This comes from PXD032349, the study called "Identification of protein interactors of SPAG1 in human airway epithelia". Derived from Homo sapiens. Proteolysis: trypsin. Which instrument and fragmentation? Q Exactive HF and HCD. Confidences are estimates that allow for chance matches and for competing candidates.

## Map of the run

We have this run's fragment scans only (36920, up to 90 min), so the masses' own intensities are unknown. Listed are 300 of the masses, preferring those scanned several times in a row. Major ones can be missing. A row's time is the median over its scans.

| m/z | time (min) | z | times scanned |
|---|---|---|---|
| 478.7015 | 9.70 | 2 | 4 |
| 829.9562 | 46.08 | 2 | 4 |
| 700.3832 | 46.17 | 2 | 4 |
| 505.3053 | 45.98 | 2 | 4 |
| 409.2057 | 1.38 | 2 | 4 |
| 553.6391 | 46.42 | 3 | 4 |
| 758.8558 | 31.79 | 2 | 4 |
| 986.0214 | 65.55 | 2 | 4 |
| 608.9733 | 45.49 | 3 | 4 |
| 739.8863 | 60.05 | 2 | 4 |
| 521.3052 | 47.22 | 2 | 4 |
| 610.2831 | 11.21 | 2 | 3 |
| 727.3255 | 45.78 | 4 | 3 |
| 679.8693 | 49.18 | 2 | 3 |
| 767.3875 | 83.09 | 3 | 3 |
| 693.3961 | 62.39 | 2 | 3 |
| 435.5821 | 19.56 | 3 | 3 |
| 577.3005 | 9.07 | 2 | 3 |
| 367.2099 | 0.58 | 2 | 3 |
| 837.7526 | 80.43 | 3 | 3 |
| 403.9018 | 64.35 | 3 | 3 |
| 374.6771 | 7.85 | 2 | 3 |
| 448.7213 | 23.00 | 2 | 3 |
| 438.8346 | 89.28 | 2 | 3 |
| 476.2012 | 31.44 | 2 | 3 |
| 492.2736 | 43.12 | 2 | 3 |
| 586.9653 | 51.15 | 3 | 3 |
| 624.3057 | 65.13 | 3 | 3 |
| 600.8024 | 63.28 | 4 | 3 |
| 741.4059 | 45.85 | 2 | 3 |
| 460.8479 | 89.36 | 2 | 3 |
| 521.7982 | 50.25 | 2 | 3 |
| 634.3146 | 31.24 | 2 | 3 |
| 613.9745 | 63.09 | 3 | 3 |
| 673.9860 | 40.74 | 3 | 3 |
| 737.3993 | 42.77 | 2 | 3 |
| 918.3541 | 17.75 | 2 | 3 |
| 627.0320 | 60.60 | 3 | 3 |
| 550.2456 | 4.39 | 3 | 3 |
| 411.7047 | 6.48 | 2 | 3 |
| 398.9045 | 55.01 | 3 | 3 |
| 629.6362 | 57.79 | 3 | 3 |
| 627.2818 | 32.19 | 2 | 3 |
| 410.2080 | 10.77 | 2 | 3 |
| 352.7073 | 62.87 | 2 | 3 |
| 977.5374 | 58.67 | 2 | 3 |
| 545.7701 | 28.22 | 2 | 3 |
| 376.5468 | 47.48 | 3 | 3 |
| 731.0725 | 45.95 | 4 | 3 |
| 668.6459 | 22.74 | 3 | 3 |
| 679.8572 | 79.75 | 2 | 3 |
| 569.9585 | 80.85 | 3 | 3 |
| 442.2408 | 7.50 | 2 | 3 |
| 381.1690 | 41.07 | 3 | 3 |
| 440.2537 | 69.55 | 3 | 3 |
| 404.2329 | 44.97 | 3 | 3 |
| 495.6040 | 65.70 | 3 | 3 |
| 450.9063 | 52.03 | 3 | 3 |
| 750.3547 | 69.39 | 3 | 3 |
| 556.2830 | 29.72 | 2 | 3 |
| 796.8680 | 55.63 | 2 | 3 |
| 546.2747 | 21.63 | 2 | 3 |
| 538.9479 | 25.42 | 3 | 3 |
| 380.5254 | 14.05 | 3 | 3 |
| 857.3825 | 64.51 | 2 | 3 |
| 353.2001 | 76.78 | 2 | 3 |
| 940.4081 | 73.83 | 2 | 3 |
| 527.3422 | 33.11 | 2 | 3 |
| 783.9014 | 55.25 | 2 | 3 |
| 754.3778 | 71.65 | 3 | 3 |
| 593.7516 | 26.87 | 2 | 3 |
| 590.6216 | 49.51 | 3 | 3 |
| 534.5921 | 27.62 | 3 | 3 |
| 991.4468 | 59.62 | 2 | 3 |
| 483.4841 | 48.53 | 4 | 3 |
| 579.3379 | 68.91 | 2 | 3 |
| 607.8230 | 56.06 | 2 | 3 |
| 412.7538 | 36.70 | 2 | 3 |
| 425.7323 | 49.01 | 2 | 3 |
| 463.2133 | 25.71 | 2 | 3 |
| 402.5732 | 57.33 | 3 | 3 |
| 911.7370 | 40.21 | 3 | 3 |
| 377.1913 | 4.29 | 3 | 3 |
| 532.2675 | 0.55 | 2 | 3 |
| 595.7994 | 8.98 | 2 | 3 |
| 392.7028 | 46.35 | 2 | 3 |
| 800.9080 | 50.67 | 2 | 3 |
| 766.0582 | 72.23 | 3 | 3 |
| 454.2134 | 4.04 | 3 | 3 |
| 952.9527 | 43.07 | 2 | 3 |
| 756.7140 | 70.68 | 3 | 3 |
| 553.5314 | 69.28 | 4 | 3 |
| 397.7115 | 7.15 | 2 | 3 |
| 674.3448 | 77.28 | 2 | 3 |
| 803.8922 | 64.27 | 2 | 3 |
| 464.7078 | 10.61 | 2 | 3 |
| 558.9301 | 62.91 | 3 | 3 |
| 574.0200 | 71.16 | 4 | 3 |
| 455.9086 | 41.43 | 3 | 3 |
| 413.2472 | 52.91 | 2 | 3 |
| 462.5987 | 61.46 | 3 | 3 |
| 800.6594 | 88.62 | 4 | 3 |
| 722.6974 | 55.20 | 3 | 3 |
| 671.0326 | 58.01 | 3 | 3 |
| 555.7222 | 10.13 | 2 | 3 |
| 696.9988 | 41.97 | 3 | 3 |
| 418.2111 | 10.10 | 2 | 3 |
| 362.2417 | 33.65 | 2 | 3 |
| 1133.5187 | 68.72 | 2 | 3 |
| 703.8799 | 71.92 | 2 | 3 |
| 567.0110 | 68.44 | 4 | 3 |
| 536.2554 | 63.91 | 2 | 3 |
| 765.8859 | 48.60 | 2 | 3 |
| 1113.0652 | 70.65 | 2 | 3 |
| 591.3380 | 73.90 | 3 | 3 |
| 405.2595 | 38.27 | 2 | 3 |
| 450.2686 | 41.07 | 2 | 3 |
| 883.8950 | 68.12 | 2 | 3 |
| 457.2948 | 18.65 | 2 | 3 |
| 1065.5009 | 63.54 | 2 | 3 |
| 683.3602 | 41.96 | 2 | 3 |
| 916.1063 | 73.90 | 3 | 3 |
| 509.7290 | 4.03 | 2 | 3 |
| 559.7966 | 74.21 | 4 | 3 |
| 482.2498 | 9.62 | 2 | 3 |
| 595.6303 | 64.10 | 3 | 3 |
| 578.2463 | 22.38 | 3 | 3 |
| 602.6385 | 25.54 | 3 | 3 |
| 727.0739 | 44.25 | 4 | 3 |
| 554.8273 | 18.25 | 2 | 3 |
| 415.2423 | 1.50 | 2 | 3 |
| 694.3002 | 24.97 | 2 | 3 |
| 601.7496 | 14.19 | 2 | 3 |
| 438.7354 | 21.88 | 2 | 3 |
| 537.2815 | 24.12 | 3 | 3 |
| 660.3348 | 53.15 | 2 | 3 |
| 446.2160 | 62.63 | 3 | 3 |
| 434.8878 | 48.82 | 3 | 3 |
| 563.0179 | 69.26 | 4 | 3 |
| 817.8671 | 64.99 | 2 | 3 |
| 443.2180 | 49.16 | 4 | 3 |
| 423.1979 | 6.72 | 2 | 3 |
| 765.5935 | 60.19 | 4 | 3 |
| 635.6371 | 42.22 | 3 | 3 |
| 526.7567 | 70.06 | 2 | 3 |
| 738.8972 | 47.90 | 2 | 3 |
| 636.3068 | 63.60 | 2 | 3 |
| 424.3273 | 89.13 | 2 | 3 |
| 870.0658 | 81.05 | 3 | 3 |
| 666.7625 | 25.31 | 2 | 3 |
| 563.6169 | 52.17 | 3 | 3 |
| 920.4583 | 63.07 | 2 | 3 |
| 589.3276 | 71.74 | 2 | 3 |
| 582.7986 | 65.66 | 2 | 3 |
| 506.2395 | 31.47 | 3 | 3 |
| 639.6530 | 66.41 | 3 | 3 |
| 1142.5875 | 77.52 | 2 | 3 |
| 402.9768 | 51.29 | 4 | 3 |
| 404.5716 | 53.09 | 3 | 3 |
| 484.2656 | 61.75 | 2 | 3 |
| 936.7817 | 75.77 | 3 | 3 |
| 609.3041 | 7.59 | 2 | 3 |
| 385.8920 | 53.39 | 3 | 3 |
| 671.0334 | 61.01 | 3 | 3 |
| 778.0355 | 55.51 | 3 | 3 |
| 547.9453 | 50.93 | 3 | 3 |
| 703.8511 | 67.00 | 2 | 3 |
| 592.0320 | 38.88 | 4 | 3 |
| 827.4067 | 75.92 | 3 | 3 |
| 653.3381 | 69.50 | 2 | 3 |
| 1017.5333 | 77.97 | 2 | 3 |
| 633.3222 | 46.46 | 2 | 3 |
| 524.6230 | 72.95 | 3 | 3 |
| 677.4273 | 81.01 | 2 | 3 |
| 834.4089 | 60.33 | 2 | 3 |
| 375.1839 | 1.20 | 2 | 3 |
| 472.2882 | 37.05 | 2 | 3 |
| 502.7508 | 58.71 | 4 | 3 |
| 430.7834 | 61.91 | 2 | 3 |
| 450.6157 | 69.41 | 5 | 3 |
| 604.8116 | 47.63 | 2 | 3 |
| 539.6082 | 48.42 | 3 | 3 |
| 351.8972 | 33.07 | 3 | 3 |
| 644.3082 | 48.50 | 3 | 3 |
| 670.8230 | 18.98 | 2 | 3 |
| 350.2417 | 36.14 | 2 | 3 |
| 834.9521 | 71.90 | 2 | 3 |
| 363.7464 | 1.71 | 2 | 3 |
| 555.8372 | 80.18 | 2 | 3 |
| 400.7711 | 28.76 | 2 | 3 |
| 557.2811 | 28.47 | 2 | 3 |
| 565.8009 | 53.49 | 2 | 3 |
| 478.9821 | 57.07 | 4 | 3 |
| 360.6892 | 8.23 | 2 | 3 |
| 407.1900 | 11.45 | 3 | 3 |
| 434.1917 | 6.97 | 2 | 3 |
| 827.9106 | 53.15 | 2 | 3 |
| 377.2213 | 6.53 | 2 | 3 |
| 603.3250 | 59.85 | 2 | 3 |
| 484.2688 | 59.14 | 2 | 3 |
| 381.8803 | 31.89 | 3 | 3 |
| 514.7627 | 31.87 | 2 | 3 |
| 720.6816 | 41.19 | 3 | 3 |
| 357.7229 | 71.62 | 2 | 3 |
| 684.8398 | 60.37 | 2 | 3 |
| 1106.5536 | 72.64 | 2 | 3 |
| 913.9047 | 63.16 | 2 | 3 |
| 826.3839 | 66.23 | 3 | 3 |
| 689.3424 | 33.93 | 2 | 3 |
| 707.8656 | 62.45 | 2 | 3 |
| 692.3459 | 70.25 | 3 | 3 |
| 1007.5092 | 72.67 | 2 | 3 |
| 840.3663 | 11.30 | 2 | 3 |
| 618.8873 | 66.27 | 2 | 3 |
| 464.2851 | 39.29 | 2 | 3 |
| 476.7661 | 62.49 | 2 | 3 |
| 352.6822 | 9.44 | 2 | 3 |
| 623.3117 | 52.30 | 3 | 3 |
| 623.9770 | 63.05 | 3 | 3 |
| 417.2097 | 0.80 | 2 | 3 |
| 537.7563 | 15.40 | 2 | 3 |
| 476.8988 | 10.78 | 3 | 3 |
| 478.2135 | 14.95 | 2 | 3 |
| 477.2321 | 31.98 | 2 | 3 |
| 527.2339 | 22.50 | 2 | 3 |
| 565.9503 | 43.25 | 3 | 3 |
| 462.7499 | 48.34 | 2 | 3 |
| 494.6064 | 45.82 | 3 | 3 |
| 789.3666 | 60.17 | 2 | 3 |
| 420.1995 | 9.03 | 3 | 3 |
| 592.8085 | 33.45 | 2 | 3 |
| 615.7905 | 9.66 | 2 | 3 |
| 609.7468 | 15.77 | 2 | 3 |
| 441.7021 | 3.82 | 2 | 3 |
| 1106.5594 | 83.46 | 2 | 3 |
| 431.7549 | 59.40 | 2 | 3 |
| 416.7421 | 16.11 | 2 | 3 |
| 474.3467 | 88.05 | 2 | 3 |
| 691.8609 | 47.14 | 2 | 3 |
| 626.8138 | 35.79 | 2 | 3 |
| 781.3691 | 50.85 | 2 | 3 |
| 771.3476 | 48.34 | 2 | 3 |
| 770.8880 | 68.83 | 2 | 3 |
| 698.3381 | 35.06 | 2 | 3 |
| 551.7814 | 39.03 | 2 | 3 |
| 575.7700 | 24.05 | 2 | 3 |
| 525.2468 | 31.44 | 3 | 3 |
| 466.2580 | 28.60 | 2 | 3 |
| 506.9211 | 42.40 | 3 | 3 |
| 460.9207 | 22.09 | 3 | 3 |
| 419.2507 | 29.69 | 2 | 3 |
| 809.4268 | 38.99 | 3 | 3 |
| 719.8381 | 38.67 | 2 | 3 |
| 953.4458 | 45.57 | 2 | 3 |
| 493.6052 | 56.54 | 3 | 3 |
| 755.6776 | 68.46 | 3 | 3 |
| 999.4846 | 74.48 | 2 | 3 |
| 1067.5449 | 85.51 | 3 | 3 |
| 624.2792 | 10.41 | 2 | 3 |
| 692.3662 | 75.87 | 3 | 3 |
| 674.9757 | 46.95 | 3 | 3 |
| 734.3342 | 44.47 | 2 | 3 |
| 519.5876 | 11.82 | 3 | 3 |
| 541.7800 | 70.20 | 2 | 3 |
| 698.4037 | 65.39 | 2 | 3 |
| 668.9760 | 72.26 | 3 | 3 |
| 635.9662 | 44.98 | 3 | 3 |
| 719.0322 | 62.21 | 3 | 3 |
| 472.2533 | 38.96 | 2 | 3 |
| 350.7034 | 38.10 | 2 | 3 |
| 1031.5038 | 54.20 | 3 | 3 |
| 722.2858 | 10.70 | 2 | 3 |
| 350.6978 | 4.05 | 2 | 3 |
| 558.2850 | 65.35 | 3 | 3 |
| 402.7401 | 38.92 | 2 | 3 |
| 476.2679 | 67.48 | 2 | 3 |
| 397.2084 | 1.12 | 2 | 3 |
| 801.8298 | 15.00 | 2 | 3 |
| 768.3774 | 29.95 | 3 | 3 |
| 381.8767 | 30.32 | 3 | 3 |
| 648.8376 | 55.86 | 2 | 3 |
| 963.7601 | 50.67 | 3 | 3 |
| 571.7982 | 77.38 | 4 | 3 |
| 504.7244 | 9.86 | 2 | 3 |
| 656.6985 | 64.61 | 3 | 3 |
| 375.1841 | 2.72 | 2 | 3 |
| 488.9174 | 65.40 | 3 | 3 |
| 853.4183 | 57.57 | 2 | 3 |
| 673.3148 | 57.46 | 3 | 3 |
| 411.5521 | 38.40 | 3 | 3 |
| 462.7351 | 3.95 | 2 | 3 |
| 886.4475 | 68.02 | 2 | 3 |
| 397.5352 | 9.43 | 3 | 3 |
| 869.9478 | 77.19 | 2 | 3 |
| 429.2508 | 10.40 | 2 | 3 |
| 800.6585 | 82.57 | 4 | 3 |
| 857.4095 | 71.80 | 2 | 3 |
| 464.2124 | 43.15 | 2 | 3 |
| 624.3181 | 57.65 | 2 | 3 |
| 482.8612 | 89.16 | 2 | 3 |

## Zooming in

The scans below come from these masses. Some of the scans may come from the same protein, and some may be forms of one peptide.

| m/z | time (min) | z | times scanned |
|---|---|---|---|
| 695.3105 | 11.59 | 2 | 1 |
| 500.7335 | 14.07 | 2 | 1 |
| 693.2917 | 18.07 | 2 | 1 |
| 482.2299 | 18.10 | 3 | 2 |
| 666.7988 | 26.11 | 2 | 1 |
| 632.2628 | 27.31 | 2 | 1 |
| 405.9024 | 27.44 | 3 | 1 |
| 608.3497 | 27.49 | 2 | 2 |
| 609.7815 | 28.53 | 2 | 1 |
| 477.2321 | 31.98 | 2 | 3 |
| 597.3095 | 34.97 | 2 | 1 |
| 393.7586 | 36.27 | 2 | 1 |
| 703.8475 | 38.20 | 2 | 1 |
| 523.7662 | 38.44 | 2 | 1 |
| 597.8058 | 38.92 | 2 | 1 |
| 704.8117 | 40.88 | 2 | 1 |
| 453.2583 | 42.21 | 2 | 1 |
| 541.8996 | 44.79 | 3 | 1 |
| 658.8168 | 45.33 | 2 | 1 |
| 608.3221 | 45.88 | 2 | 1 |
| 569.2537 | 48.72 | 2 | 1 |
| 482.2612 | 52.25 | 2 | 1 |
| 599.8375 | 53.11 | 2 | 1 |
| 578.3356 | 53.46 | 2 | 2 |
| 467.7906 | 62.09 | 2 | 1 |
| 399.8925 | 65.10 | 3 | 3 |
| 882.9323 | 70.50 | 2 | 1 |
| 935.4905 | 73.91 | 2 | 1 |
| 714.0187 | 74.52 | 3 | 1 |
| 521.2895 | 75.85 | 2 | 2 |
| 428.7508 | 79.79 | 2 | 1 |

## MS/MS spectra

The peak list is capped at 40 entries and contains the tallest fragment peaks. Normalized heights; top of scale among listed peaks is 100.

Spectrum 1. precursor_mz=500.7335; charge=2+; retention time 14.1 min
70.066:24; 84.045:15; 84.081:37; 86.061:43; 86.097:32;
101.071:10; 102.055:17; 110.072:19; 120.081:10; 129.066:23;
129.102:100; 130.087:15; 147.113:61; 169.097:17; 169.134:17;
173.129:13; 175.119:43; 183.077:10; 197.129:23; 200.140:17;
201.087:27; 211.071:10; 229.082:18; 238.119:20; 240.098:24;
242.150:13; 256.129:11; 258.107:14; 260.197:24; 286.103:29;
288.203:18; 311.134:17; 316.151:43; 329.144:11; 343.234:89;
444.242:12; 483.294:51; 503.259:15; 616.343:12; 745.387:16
Marked peaks: 316.15 [y3], 86.06 [a1], 84.08 [imm. K-NH3], 286.10 [b3], 201.09 [a2], 70.07 [imm. P], 229.08 [b2], 102.06 [imm. E], 84.05 [imm. E-H2O], 258.11 [a3], 444.24 [y4], 329.14 [int GAEA], 211.07 [b2-H2O]
Peptide: [Acetyl]-ADGAEAKPAE
Confidence: very weak
Source protein: Myosin-9 (MYH9, P35579), if the peptide is right

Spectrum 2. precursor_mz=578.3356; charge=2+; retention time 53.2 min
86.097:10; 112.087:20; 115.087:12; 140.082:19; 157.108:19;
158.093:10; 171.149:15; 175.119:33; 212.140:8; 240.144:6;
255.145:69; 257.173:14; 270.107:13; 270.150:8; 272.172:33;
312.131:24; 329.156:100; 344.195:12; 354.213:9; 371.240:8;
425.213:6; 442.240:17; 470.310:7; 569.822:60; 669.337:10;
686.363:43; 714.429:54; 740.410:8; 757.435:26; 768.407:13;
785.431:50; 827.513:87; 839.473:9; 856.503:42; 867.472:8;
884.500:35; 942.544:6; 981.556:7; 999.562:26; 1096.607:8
Marked peaks: 329.16 [b3], 827.51 [y7], 255.15 [y2-NH3], 569.82 [prec-NH3²⁺], 714.43 [y6], 785.43 [b7], 686.36 [b6], 856.50 [a8], 884.50 [b8], 175.12 [y1], 272.17 [y2], 757.44 [a7], 999.56 [y9], 312.13 [b3-NH3], 112.09 [imm. R-NH3], 157.11 [y1-H2O], 442.24 [b4], 768.41 [b7-NH3], 344.20 [int PFV], 86.10 [imm. L/I], 669.34 [b6-NH3], 158.09 [y1-NH3], 354.21 [y3-NH3], 371.24 [y3], 867.47 [b8-NH3], 270.15 [b5²⁺], 981.56 [b9], 470.31 [y4], 425.21 [b4-NH3], 942.54 [y8]
Peptide: RGDLPFVVPR
Confidence: very strong
Source protein: Myosin-9 (MYH9, P35579)

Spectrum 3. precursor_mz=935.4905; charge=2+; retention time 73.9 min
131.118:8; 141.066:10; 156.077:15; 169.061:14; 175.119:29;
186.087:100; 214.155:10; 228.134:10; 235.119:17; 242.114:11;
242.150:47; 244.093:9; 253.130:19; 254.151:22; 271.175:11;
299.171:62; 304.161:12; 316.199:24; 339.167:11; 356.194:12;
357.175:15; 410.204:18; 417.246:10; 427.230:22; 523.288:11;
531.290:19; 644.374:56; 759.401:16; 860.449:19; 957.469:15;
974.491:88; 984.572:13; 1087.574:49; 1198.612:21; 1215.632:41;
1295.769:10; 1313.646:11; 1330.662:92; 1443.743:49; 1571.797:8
Marked peaks: 186.09 [b2], 1330.66 [y11], 974.49 [y8], 299.17 [b3], 644.37 [y5], 1087.57 [y9], 1443.74 [y12], 242.15 [int LQ], 1215.63 [y10], 175.12 [y1], 427.23 [b4], 1198.61 [y10-NH3], 860.45 [y7], 531.29 [y4], 410.20 [b4-NH3], 759.40 [y6], 357.18 [int QID], 957.47 [y8-NH3], 169.06 [b2-NH3], 304.16 [y2], 356.19 [int NLQ], 271.18 [a3], 523.29 [b5-NH3], 417.25 [y3], 228.13 [int NL], 214.16 [int LQ-CO], 244.09 [int DQ], 1571.80 [y13]
Peptide: ANLQIDQINTDLNLER
Confidence: very strong
Source protein: Myosin-9 (MYH9, P35579)

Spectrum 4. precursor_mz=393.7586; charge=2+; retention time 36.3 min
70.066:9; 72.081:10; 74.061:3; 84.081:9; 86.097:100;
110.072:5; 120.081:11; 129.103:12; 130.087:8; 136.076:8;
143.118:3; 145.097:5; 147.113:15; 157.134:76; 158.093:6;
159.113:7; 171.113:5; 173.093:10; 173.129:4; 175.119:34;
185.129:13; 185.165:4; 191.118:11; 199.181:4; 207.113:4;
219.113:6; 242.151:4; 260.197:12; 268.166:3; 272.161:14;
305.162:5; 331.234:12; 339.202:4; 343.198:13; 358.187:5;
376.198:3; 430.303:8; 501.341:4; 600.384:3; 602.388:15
Marked peaks: 86.10 [imm. L/I], 157.13 [a2], 147.11 [y1], 602.39 [y6], 272.16 [int TAV], 343.20 [int TAVA], 185.13 [b2], 129.10 [y1-H2O], 260.20 [y2], 331.23 [y3], 173.09 [int TA], 72.08 [imm. V], 84.08 [imm. K-NH3], 130.09 [y1-NH3], 430.30 [y4], 171.11 [int AV], 145.10 [int TA-CO], 242.15 [int AVA], 501.34 [y5], 339.20 [b4-H2O], 74.06 [imm. T], 143.12 [int AV-CO], 268.17 [b3-H2O]
Peptide: AITAVALK
Confidence: very strong
Source protein: Unconventional myosin-Vc (MYO5C, Q9NQX4) (or a close relative)

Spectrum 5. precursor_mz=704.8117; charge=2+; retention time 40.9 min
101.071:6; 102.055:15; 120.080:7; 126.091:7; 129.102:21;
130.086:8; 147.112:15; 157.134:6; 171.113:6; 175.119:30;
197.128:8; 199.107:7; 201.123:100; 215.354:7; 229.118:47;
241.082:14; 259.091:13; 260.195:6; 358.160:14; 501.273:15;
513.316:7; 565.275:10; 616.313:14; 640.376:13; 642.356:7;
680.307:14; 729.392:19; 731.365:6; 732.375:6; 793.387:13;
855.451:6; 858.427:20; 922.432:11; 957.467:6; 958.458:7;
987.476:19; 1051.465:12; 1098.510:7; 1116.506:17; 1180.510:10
Marked peaks: 201.12 [a2], 229.12 [b2], 175.12 [y1], 858.43 [y7-CH4SO], 729.39 [y6-CH4SO], 987.48 [y8-CH4SO], 102.06 [imm. E], 501.27 [y4-CH4SO], 358.16 [b3], 680.31 [y5], 241.08 [int EE-H2O], 793.39 [y6], 259.09 [int EE], 1051.47 [y8], 922.43 [y7], 565.28 [y4], 1180.51 [y9]
Peptide: DLEEELDM[Oxidation]KDR
Confidence: strong
Source protein: Unconventional myosin-Vc (MYO5C, Q9NQX4)

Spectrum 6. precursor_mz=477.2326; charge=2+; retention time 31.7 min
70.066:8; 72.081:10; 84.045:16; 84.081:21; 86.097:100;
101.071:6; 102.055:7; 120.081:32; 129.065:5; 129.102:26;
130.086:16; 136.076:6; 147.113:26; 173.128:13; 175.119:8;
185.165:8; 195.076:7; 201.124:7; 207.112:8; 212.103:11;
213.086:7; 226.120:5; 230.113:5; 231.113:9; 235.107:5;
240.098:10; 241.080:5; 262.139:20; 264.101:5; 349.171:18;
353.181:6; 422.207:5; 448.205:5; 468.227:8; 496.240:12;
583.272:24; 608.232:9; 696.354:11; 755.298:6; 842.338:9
Marked peaks: 86.10 [imm. L/I], 120.08 [imm. F], 147.11 [y1], 129.10 [y1-H2O], 583.27 [y5], 84.08 [imm. K-NH3], 262.14 [y2], 349.17 [y3], 84.05 [imm. E-H2O], 130.09 [y1-NH3], 173.13 [int LS-CO], 496.24 [y4], 696.35 [y6], 240.10 [b2-H2O], 468.23 [prec-H2O²⁺], 207.11 [int SF-CO], 201.12 [int LS], 102.06 [imm. E], 101.07 [a1], 353.18 [b3-H2O], 235.11 [int SF], 241.08 [b2-NH3], 230.11 [a2]
Peptide: QELSFSDK
Confidence: very strong
Source protein: Unconventional myosin-Vc (MYO5C, Q9NQX4)

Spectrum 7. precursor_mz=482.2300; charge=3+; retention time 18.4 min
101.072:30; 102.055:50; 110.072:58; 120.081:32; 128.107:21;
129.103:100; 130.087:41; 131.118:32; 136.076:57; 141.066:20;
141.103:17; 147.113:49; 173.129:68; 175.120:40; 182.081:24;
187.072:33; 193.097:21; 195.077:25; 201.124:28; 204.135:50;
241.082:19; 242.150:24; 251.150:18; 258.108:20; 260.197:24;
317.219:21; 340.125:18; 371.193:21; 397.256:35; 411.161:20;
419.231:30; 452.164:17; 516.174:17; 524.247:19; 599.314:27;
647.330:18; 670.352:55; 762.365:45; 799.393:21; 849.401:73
Marked peaks: 129.10 [y1-H2O], 110.07 [imm. H], 670.35 [y6], 102.06 [imm. E], 147.11 [y1], 130.09 [y1-NH3], 397.26 [y3], 101.07 [imm. Q], 599.31 [y5], 242.15 [b2], 260.20 [y2], 371.19 [b3], 799.39 [y7], 411.16 [int ASDH], 340.13 [int SDH]
Peptide: IQEM[Oxidation]QEASDHLK
Confidence: very strong
Source protein: Unconventional myosin-Vc (MYO5C, Q9NQX4)

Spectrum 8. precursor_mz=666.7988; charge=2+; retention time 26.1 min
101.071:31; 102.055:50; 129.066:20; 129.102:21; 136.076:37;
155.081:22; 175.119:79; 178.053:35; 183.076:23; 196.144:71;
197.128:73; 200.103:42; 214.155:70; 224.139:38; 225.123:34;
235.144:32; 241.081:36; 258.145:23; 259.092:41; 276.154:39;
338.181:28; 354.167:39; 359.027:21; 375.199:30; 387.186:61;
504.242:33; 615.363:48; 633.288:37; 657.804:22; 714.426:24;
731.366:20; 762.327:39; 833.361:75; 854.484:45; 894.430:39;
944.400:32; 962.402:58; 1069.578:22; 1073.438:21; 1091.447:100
Marked peaks: 1091.45 [y9], 175.12 [y1], 833.36 [y7], 214.16 [a2], 962.40 [y8], 102.06 [imm. E], 259.09 [int EE], 762.33 [y6], 354.17 [b3-NH3], 224.14 [b2-H2O], 633.29 [y5], 241.08 [int EE-H2O], 225.12 [b2-NH3], 504.24 [y4], 944.40 [y8-H2O], 101.07 [a1], 375.20 [y3], 1073.44 [y9-H2O]
Peptide: QLEEAEEEAQ[Deamidated]R
Confidence: very strong
Source protein: Myosin-9 (MYH9, P35579)

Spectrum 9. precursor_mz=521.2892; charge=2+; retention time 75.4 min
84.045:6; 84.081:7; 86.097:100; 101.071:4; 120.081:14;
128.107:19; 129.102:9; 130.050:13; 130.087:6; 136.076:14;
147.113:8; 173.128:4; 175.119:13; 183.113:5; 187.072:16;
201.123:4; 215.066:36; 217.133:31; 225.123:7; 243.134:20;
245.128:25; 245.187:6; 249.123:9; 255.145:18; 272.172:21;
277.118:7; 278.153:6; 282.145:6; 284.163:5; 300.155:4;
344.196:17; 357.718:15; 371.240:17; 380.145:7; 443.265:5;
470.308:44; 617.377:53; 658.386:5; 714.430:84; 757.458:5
Compared with scan 2, this peptide measures about 114.09 Da lighter. The peaks in common include scan 2's y1, y2, y3, y4 and y6. Moved by the same mass: that scan's b3 to 215.07 (b2 here).
Marked peaks: 86.10 [imm. L/I], 714.43 [y6], 617.38 [y5], 470.31 [y4], 215.07 [b2], 217.13 [int PF-CO], 245.13 [int PF], 272.17 [y2], 255.15 [y2-NH3], 344.20 [int PFV], 371.24 [y3], 187.07 [a2], 357.72 [y6²⁺], 120.08 [imm. F], 175.12 [y1], 443.27 [int PFVV], 300.16 [a3]
Peptide: [Acetyl]-GDLPFVVPR
Confidence: strong
Source protein: Myosin-9 (MYH9, P35579)

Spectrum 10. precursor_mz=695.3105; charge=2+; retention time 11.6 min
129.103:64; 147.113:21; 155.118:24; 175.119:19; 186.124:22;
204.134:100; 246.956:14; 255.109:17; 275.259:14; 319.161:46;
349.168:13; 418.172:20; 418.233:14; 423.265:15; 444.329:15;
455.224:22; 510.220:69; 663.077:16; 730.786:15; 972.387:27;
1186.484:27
Marked peaks: 204.13 [y2], 129.10 [y1-H2O], 319.16 [y3], 1186.48 [b12], 972.39 [b10], 155.12 [b1], 455.22 [b5], 186.12 [y2-H2O], 147.11 [y1], 418.23 [y4]
Peptide: [Delta:H(2)C(2)]-KGAGDGSDEEVDGK
Confidence: very weak
Source protein: Myosin-9 (MYH9, P35579), if the peptide is right

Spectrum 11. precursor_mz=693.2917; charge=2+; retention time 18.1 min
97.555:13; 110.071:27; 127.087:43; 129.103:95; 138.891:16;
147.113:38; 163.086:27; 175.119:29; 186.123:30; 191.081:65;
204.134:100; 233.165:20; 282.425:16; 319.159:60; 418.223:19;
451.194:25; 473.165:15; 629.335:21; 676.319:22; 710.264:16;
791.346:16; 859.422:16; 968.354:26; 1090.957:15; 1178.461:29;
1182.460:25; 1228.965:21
Marked peaks: 204.13 [y2], 129.10 [y1-H2O], 319.16 [y3], 147.11 [y1], 186.12 [b2], 968.35 [b10], 1182.46 [b12], 451.19 [b5], 676.32 [y6], 418.22 [y4], 710.26 [b8], 791.35 [y7]
Peptide: KGAGDGSDEEVDGK, carrying a sodium ion in place of a proton (+21.982 Da) at an undetermined site
Confidence: strong
Source protein: Myosin-9 (MYH9, P35579)

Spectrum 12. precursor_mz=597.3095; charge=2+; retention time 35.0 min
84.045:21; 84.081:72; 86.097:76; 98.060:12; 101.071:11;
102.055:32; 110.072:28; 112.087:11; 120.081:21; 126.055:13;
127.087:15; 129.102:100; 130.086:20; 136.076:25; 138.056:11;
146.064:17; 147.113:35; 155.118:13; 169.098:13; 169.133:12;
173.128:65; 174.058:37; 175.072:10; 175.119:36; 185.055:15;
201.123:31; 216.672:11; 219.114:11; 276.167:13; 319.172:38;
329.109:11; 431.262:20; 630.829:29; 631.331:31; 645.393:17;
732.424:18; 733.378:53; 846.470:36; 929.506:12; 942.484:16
Marked peaks: 129.10 [y1-H2O], 86.10 [imm. L/I], 84.08 [imm. K-NH3], 173.13 [a2], 846.47 [y8], 147.11 [y1], 201.12 [b2], 431.26 [y4], 130.09 [y1-NH3], 732.42 [y7], 645.39 [y6], 929.51 [y9-CH4SO]
Peptide: SLM[Oxidation]NSTINGIK
Confidence: strong
Source protein: Unconventional myosin-Vc (MYO5C, Q9NQX4)

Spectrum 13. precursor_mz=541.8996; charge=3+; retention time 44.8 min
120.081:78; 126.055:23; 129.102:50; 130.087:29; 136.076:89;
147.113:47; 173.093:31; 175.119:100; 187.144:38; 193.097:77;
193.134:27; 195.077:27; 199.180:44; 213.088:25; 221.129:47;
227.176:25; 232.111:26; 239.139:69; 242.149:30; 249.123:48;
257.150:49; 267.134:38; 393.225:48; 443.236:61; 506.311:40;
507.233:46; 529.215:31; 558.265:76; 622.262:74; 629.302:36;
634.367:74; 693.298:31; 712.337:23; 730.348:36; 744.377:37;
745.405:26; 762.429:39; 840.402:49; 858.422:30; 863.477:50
Marked peaks: 175.12 [y1], 558.27 [y5-CH4SO], 622.26 [y5], 443.24 [y4-CH4SO], 257.15 [a2], 507.23 [y4], 267.13 [b2-H2O], 629.30 [y6-CH4SO], 730.35 [y7-CH4SO], 693.30 [y6], 529.22 [b4]
Peptide: [Acetyl]-ELEDATETADAM[Oxidation]NR
Confidence: very weak
Source protein: Myosin-9 (MYH9, P35579), if the peptide is right

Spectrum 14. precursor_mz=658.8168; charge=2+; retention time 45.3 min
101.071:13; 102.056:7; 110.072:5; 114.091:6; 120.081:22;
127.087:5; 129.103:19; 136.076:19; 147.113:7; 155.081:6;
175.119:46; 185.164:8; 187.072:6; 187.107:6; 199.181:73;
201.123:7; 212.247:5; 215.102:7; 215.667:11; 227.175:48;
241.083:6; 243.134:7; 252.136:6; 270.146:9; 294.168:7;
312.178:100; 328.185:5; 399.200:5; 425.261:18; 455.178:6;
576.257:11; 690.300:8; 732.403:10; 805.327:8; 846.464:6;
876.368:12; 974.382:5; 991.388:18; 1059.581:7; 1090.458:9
Marked peaks: 312.18 [y2], 199.18 [a2], 227.18 [b2], 175.12 [y1], 991.39 [y8], 425.26 [y3], 876.37 [y7], 576.26 [y4], 1090.46 [y9], 690.30 [y5], 805.33 [y6], 215.10 [int VD], 294.17 [y2-H2O], 187.07 [int DA], 187.11 [int VD-CO], 110.07 [imm. H], 328.19 [int LVD]
Peptide: LLVDADNC[Trioxidation]LHR
Confidence: strong
Source protein: Constitutive coactivator of PPAR-gamma-like protein 1 (FAM120A, Q9NZB2)

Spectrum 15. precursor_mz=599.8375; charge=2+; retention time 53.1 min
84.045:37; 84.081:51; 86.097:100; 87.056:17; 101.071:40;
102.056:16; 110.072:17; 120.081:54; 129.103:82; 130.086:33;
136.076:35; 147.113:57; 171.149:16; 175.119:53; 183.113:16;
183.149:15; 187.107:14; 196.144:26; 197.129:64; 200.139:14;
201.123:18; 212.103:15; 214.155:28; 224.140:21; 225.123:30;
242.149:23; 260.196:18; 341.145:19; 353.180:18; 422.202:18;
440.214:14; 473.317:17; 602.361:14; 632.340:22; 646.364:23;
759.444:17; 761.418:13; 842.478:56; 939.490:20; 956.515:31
Marked peaks: 86.10 [imm. L/I], 129.10 [y1-H2O], 197.13 [a2], 147.11 [y1], 84.08 [imm. K-NH3], 101.07 [imm. Q], 84.05 [a1], 130.09 [y1-NH3], 225.12 [b2], 939.49 [b8], 353.18 [b3], 260.20 [y2], 422.20 [b4-H2O], 102.06 [imm. E], 440.21 [b4]
Peptide: [Gln->pyro-Glu]-QIQSLKEEIK
Confidence: very strong
Source protein: Unconventional myosin-Vc (MYO5C, Q9NQX4)

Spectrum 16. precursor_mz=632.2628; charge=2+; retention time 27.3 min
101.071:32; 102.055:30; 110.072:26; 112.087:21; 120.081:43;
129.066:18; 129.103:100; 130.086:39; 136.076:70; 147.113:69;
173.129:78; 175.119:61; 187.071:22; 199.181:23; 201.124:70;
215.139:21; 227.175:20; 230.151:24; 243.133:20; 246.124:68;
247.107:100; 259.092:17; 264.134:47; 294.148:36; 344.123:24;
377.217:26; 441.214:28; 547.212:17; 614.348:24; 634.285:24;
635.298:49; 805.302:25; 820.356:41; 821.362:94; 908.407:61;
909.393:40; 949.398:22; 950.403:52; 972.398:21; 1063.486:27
Marked peaks: 129.10 [y1-H2O], 821.36 [y7-CH4SO], 136.08 [imm. Y], 147.11 [y1], 264.13 [a2], 120.08 [imm. F], 130.09 [y1-NH3], 294.15 [y2], 101.07 [a1], 102.06 [imm. E], 441.21 [y3], 377.22 [y3-CH4SO], 805.30 [b7-H2O], 230.15 [y2-CH4SO], 972.40 [y8], 547.21 [b5-H2O]
Peptide: QYSGEEEFM[Oxidation]K
Confidence: strong
Source protein: Unconventional myosin-Vc (MYO5C, Q9NQX4)

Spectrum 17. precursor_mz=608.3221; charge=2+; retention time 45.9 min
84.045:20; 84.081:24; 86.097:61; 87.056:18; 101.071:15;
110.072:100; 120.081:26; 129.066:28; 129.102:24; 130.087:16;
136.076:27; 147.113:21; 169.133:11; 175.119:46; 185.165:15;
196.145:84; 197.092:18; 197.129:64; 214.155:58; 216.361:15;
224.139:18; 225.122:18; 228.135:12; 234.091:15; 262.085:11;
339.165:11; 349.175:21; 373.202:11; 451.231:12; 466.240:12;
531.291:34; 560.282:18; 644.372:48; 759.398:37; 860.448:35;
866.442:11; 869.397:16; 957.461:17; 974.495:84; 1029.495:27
Relative to scan 3, the neutral mass is about 654.34 Da lighter. The peaks in common include scan 3's y1, y4, y5, y6, y7 and y8.
Marked peaks: 974.50 [y8], 86.10 [imm. L/I], 214.16 [a2], 644.37 [y5], 175.12 [y1], 759.40 [y6], 860.45 [y7], 531.29 [y4], 84.05 [imm. E-H2O], 224.14 [b2-H2O], 87.06 [imm. N], 225.12 [b2-NH3], 957.46 [y8-NH3], 101.07 [a1], 228.14 [int IN], 339.17 [b3-NH3]
Peptide: QINTDLNLER
Confidence: very strong
Source protein: Myosin-9 (MYH9, P35579)

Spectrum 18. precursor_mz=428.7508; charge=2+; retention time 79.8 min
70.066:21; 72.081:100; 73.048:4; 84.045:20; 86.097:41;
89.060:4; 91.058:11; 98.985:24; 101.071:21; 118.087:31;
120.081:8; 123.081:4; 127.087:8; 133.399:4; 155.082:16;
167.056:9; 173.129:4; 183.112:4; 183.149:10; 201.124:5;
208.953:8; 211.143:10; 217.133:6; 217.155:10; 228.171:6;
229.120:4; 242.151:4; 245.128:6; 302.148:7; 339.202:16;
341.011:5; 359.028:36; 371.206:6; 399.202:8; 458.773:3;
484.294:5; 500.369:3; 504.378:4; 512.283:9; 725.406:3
Marked peaks: 72.08 [imm. V], 86.10 [imm. L/I], 118.09 [y1], 101.07 [imm. Q], 70.07 [imm. P], 84.05 [imm. Q-NH3], 155.08 [b2], 339.20 [int PLQ], 183.15 [int PL-CO], 217.16 [y2], 211.14 [int PL], 512.28 [b5], 127.09 [a2], 399.20 [b4], 120.08 [imm. F], 302.15 [b3], 245.13 [int PF], 217.13 [int PF-CO], 371.21 [a4], 484.29 [a5], 242.15 [int LQ]
Peptide: GPFPLQVV
Confidence: very strong
Source protein: Constitutive coactivator of PPAR-gamma-like protein 1 (FAM120A, Q9NZB2)

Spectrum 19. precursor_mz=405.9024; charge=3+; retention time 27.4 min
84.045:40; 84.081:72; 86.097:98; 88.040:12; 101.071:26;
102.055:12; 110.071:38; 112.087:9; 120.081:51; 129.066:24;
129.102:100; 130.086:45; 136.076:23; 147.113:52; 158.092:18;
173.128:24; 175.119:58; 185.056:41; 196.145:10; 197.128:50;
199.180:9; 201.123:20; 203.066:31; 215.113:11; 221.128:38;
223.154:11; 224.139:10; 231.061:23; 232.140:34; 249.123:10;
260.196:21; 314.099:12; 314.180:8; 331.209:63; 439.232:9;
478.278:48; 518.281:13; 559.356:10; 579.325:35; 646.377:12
Marked peaks: 129.10 [y1-H2O], 86.10 [imm. L/I], 84.08 [imm. K-NH3], 147.11 [y1], 130.09 [y1-NH3], 84.05 [imm. E-H2O], 101.07 [a1], 260.20 [y2], 518.28 [y4], 646.38 [y5], 102.06 [imm. E], 224.14 [b2-H2O], 439.23 [b4-H2O]
Peptide: QIQSLKEEIK
Confidence: strong
Source protein: Unconventional myosin-Vc (MYO5C, Q9NQX4)

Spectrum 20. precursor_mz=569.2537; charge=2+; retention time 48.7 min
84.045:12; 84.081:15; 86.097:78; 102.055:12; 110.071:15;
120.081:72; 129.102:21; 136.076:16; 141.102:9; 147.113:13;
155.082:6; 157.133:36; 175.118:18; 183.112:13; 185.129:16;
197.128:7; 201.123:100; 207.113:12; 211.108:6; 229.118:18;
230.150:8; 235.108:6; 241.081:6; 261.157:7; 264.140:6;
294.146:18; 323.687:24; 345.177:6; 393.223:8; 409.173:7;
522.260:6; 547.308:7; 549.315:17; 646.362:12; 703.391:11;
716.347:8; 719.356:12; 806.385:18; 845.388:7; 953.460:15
Marked peaks: 201.12 [a2], 86.10 [imm. L/I], 129.10 [y1-H2O], 294.15 [y2], 229.12 [b2], 84.08 [imm. K-NH3], 147.11 [y1], 84.05 [imm. E-H2O], 102.06 [imm. E], 716.35 [y6-CH4SO], 230.15 [y2-CH4SO], 409.17 [y3], 845.39 [y7-CH4SO], 211.11 [b2-H2O], 345.18 [y3-CH4SO], 522.26 [y4]
Peptide: DLEEELDM[Oxidation]K
Confidence: very strong
Source protein: Unconventional myosin-Vc (MYO5C, Q9NQX4)

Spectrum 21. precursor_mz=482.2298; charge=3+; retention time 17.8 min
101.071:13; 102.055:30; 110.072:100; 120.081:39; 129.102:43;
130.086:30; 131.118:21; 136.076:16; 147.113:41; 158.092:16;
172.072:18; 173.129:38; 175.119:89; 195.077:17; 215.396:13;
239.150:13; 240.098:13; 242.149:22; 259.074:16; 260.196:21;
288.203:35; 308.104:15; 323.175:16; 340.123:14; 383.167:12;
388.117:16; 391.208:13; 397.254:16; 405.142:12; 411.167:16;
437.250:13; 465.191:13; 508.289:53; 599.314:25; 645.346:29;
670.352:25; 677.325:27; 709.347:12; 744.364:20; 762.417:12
The same precursor as scan 7. Recurring here: that scan's b2, y1, y2, y3, y5 and y6.
Marked peaks: 110.07 [imm. H], 129.10 [y1-H2O], 147.11 [y1], 130.09 [y1-NH3], 102.06 [imm. E], 599.31 [y5], 670.35 [y6], 242.15 [b2], 260.20 [y2], 397.25 [y3], 340.12 [int SDH], 101.07 [imm. Q], 405.14 [int QEM[Oxidation]]
Peptide: IQEM[Oxidation]QEASDHLK
Confidence: very strong
Source protein: Unconventional myosin-Vc (MYO5C, Q9NQX4)

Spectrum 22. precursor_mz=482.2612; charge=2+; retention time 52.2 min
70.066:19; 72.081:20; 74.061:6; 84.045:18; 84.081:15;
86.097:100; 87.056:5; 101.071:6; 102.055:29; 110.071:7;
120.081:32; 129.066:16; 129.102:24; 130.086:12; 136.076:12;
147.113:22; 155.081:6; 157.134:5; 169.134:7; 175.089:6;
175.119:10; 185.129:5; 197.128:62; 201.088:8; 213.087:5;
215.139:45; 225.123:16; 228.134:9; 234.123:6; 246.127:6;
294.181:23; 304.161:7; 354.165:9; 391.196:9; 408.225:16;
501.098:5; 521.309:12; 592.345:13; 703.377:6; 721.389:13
Marked peaks: 86.10 [imm. L/I], 215.14 [a2], 120.08 [imm. F], 102.06 [a1], 129.10 [y1-H2O], 294.18 [y2], 147.11 [y1], 84.05 [imm. E-H2O], 225.12 [b2-H2O], 408.23 [y3], 84.08 [imm. K-NH3], 592.35 [y5], 721.39 [y6], 130.09 [y1-NH3], 521.31 [y4], 354.17 [b3-H2O], 228.13 [int LN], 391.20 [y3-NH3], 201.09 [int EA], 703.38 [y6-H2O], 157.13 [int AL-CO], 185.13 [int AL], 87.06 [imm. N]
Peptide: EIEALNFK
Confidence: very strong
Source protein: Unconventional myosin-Vc (MYO5C, Q9NQX4)

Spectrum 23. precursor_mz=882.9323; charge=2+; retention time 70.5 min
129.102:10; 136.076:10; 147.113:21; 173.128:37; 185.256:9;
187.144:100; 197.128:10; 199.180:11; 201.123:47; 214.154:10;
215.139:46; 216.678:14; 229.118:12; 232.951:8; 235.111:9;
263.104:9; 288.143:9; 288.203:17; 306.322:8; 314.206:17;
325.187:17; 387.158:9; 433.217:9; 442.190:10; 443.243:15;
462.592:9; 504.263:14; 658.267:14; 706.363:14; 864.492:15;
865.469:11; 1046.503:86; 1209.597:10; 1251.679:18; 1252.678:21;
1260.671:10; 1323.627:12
Marked peaks: 187.14 [a2], 1046.50 [y9], 201.12 [int ID-CO], 215.14 [b2], 147.11 [y1], 504.26 [y4], 658.27 [int PNETTD], 706.36 [y6], 229.12 [int ID], 129.10 [y1-H2O], 442.19 [int PNET], 197.13 [b2-H2O], 263.10 [int DF]
Peptide: TIIDFEPNETTDLEK
Confidence: strong
Source protein: Probable helicase with zinc finger domain (HELZ, P42694)

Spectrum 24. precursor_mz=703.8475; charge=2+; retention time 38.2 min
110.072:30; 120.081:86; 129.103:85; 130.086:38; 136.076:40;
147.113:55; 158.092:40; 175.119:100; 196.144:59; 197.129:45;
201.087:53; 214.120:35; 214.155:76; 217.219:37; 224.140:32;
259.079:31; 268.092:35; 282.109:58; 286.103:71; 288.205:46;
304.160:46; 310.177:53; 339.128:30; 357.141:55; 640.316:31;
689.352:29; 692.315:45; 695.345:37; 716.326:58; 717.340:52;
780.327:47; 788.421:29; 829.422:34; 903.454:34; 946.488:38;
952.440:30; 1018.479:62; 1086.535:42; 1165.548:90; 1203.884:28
Marked peaks: 175.12 [y1], 1165.55 [y9], 120.08 [imm. F], 214.16 [a2], 1018.48 [y8], 304.16 [y2], 158.09 [y1-NH3], 695.35 [prec-NH3²⁺], 903.45 [y7], 224.14 [b2-H2O], 788.42 [y6], 689.35 [y5]
Peptide: QLFDDVQKEER
Confidence: very strong
Source protein: Unconventional myosin-Vc (MYO5C, Q9NQX4)

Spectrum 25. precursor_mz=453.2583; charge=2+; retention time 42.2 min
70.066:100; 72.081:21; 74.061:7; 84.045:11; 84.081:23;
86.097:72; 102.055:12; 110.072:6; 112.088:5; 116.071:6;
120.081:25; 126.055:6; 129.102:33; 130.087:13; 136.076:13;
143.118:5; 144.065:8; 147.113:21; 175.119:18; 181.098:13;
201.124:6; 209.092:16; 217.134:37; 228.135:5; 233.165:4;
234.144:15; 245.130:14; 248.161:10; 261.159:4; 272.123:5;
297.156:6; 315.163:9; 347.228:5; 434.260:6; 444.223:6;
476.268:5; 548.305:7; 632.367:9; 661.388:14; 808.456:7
Marked peaks: 70.07 [imm. P], 86.10 [imm. L/I], 217.13 [a2], 129.10 [y1-H2O], 120.08 [imm. F], 84.08 [imm. K-NH3], 147.11 [y1], 234.14 [y2], 245.13 [b2], 661.39 [y6], 130.09 [y1-NH3], 315.16 [int LNS], 548.31 [y5], 808.46 [y7], 434.26 [y4], 297.16 [int LNS-H2O], 201.12 [int SI], 347.23 [y3], 228.14 [int LN], 261.16 [int FL], 233.17 [int FL-CO]
Peptide: PFLNSISK
Confidence: very strong
Source protein: 26S proteasome non-ATPase regulatory subunit 11 (PSMD11, O00231)

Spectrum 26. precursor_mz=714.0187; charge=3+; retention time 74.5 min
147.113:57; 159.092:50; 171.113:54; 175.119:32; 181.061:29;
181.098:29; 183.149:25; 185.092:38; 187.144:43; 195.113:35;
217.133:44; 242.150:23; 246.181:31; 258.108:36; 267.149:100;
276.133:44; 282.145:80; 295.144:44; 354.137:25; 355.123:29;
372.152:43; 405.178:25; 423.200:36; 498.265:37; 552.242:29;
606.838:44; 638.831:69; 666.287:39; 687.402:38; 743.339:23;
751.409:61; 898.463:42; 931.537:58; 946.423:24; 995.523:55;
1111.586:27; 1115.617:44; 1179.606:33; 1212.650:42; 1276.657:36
Marked peaks: 267.15 [a2], 282.15 [int PPS], 638.83 [y12²⁺], 751.41 [y7], 147.11 [y1], 995.52 [y9], 295.14 [b2], 606.84 [y12-CH4SO²⁺], 276.13 [int FQ], 372.15 [int QEN], 898.46 [y8], 666.29 [b5], 687.40 [y7-CH4SO], 185.09 [int PS], 498.27 [y9²⁺], 1276.66 [y12], 258.11 [int QE], 423.20 [b3], 195.11 [int PP], 1179.61 [y11], 246.18 [y2], 552.24 [b4], 405.18 [int FQE]
Peptide: FFQENPTPPSPFGSM[Oxidation]ITVK
Confidence: very strong
Source protein: Unconventional myosin-Vc (MYO5C, Q9NQX4)

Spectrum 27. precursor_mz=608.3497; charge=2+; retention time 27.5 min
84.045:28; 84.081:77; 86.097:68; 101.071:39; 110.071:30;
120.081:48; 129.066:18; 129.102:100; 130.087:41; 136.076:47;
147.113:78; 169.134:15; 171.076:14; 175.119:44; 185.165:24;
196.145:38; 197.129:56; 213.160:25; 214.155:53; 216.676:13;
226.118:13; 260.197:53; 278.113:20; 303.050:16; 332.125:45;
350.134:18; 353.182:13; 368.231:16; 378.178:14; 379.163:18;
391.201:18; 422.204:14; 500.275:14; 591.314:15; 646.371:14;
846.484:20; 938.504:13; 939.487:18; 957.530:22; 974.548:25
Same neutral mass as scan 19, in a different charge state and at about the same time. The peaks in common include scan 19's y1, y2 and y5.
Marked peaks: 129.10 [y1-H2O], 147.11 [y1], 84.08 [imm. K-NH3], 86.10 [imm. L/I], 260.20 [y2], 214.16 [a2], 130.09 [y1-NH3], 101.07 [a1], 84.05 [imm. E-H2O], 974.55 [y8], 957.53 [y8-NH3], 846.48 [y7], 939.49 [b8-NH3], 500.28 [y4-H2O], 646.37 [y5], 353.18 [b3-NH3], 938.50 [b8-H2O]
Peptide: QIQSLKEEIK
Confidence: very strong
Source protein: Unconventional myosin-Vc (MYO5C, Q9NQX4)

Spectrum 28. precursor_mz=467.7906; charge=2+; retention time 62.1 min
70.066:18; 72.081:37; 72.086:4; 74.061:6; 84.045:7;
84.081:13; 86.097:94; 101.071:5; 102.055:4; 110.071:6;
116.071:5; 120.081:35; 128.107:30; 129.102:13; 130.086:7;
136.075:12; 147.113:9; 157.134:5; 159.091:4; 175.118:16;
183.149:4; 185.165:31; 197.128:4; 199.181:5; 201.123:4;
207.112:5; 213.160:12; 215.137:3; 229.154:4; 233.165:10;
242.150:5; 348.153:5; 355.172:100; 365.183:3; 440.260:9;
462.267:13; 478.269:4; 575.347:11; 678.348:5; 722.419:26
Marked peaks: 86.10 [imm. L/I], 72.08 [imm. V], 120.08 [imm. F], 185.17 [a2], 722.42 [y6], 175.12 [y1], 462.27 [y4], 213.16 [b2], 575.35 [y5], 74.06 [imm. T], 201.12 [int LS]
Peptide: VLFLSTVR
Confidence: strong
Source protein: Probable helicase with zinc finger domain (HELZ, P42694)

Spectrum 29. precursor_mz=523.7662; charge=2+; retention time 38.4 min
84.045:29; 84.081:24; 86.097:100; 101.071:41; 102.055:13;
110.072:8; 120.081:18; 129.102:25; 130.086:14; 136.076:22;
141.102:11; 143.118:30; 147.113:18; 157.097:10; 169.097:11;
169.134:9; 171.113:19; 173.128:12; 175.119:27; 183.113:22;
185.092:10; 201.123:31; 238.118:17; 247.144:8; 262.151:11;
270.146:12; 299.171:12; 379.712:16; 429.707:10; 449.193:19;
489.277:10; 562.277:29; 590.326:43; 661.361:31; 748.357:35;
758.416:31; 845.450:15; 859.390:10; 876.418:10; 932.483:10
Marked peaks: 86.10 [imm. L/I], 101.07 [imm. Q], 748.36 [y5], 143.12 [a2], 562.28 [y4], 84.05 [imm. Q-NH3], 175.12 [y1], 171.11 [b2], 449.19 [y3], 299.17 [b3], 876.42 [y6], 859.39 [y6-NH3]
Peptide: VAQWLC[Carbamidomethyl]NR
Confidence: very strong
Source protein: Unconventional myosin-Vc (MYO5C, Q9NQX4)
Another precursor seems to contribute: LSSPATLNSR [z=2] - 201.12 [b2], 262.15 [y2], 489.28 [y4], 590.33 [y5], 661.36 [y6], 758.42 [y7], 845.45 [y8], 932.48 [y9]

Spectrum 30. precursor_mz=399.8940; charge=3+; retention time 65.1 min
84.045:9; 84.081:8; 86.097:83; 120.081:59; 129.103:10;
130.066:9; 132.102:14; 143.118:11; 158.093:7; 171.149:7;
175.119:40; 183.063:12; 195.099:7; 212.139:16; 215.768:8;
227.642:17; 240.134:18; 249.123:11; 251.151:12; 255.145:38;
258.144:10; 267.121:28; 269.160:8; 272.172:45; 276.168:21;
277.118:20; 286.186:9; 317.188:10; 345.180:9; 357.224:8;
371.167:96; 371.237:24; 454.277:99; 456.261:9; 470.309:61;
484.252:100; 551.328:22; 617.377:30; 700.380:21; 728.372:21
Relative to scan 2, the neutral mass is about 42.00 Da heavier. The peaks in common include that scan's y1, y2, y3 and y4. Moved by the same mass: that scan's b3 to 371.17, b4 to 484.25, b6 to 728.37.
Marked peaks: 484.25 [b4], 371.17 [b3], 86.10 [imm. L/I], 470.31 [y4], 120.08 [imm. F], 272.17 [y2], 175.12 [y1], 255.15 [y2-NH3], 617.38 [y5], 371.24 [y3], 728.37 [b6], 700.38 [a6], 158.09 [y1-NH3]
Peptide: [Acetyl]-RGDLPFVVPR
Confidence: strong
Source protein: Myosin-9 (MYH9, P35579)

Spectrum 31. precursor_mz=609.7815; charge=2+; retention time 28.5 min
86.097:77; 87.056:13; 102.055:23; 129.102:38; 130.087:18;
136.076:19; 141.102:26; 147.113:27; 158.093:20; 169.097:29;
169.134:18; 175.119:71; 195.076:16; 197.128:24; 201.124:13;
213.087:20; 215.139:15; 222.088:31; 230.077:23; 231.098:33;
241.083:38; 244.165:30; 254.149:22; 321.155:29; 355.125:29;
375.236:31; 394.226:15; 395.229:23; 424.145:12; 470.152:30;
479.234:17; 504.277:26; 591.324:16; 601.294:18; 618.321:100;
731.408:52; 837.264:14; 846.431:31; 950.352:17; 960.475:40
Marked peaks: 618.32 [y5], 86.10 [imm. L/I], 175.12 [y1], 731.41 [y6], 960.48 [y8], 241.08 [b2-H2O], 231.10 [a2], 846.43 [y7], 375.24 [y3], 470.15 [b4-H2O], 355.13 [b3-H2O], 504.28 [y4], 102.06 [a1], 230.08 [int ND], 158.09 [y1-NH3], 601.29 [y5-NH3], 87.06 [imm. N], 201.12 [int SI]
Peptide: EENDINESIR
Confidence: very strong
Source protein: Unconventional myosin-Vc (MYO5C, Q9NQX4)

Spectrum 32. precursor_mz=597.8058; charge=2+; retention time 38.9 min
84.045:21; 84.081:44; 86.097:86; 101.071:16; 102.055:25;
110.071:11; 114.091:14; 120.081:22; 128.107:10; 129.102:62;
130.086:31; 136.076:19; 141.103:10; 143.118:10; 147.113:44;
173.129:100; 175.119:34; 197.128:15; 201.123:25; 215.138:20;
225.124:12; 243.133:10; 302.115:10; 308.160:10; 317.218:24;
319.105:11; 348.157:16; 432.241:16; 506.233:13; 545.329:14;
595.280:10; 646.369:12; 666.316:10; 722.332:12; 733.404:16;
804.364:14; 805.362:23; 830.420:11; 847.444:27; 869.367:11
Relative to scan 12, this peptide measures about 0.99 Da heavier. Recurring here: that scan's b2 and y1. Moved by the same mass: scan 12's y6 to 646.37, y7 to 733.40, y8 to 847.44.
Marked peaks: 173.13 [a2], 86.10 [imm. L/I], 129.10 [y1-H2O], 84.08 [imm. K-NH3], 147.11 [y1], 130.09 [y1-NH3], 847.44 [y8], 201.12 [b2], 317.22 [y3], 215.14 [int TI], 348.16 [b3], 733.40 [y7], 432.24 [y4], 197.13 [int TI-H2O], 545.33 [y5], 646.37 [y6], 830.42 [y8-NH3]
Peptide: SLM[Oxidation]NSTIN[Deamidated]GIK
Confidence: very strong
Source protein: Unconventional myosin-Vc (MYO5C, Q9NQX4)

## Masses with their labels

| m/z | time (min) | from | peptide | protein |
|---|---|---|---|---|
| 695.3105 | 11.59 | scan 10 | [Delta:H(2)C(2)]-KGAGDGSDEEVDGK (only a guess) | MYH9, if the peptide is right |
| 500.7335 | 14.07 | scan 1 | [Acetyl]-ADGAEAKPAE (only a guess) | MYH9, if the peptide is right |
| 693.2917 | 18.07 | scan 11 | KGAGDGSDEEVDGK with a sodium ion in place of a proton (+21.982 Da); the site is not settled | MYH9 |
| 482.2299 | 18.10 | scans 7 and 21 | IQEM[Oxidation]QEASDHLK | MYO5C |
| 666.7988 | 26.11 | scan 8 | QLEEAEEEAQ[Deamidated]R | MYH9 |
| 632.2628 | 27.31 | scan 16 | QYSGEEEFM[Oxidation]K | MYO5C |
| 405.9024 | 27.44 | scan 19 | QIQSLKEEIK | MYO5C |
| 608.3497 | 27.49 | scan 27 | QIQSLKEEIK | MYO5C |
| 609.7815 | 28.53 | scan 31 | EENDINESIR | MYO5C |
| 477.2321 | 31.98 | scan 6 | QELSFSDK | MYO5C |
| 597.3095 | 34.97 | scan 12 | SLM[Oxidation]NSTINGIK | MYO5C |
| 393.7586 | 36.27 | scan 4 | AITAVALK | MYO5C (or a close relative) |
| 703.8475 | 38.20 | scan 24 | QLFDDVQKEER | MYO5C |
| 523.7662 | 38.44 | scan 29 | VAQWLC[Carbamidomethyl]NR | MYO5C |
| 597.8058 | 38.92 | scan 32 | SLM[Oxidation]NSTIN[Deamidated]GIK | MYO5C |
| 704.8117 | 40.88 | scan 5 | DLEEELDM[Oxidation]KDR | MYO5C |
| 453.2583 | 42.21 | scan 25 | PFLNSISK | PSMD11 |
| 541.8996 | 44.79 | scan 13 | [Acetyl]-ELEDATETADAM[Oxidation]NR (only a guess) | MYH9, if the peptide is right |
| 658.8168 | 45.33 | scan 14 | LLVDADNC[Trioxidation]LHR | FAM120A |
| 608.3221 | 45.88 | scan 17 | QINTDLNLER | MYH9 |
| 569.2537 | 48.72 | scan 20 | DLEEELDM[Oxidation]K | MYO5C |
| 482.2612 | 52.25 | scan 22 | EIEALNFK | MYO5C |
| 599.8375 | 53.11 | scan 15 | [Gln->pyro-Glu]-QIQSLKEEIK | MYO5C |
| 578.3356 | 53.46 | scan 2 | RGDLPFVVPR | MYH9 |
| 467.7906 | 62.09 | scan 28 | VLFLSTVR | HELZ |
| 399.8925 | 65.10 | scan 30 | [Acetyl]-RGDLPFVVPR | MYH9 |
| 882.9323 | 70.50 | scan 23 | TIIDFEPNETTDLEK | HELZ |
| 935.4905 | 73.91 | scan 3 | ANLQIDQINTDLNLER | MYH9 |
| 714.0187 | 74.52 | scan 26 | FFQENPTPPSPFGSM[Oxidation]ITVK | MYO5C |
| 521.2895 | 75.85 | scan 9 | [Acetyl]-GDLPFVVPR | MYH9 |
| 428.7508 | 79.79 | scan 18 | GPFPLQVV | FAM120A |

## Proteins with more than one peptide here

- Scans 2, 3, 8, 9, 11, 17 and 30: 6 peptides of Myosin-9 (MYH9, P35579). These scans cover residues 1755-1770, 1878-1888, 1923-1932 and 1937-1950 of its 1960 residues. Scans 1, 10 and 13 may belong here too.
- Scans 4, 5, 6, 7, 12, 15, 16, 19, 20, 21, 22, 24, 26, 27, 29, 31 and 32: 13 peptides of Unconventional myosin-Vc (MYO5C, Q9NQX4). These scans cover residues 369-376, 589-607, 706-713, 799-806, 996-1006, 1025-1034, 1165-1172, 1189-1198, 1282-1293, 1319-1329, 1418-1428 and 1457-1466 of its 1742 residues. 1 of the peptides could also come from a close relative.
- Scans 14 and 18: 2 peptides of Constitutive coactivator of PPAR-gamma-like protein 1 (FAM120A, Q9NZB2). These scans cover residues 46-56 and 968-975 of its 1118 residues.
- Scans 23 and 28: 2 peptides of Probable helicase with zinc finger domain (HELZ, P42694). These scans cover residues 412-426 and 990-997 of its 1942 residues.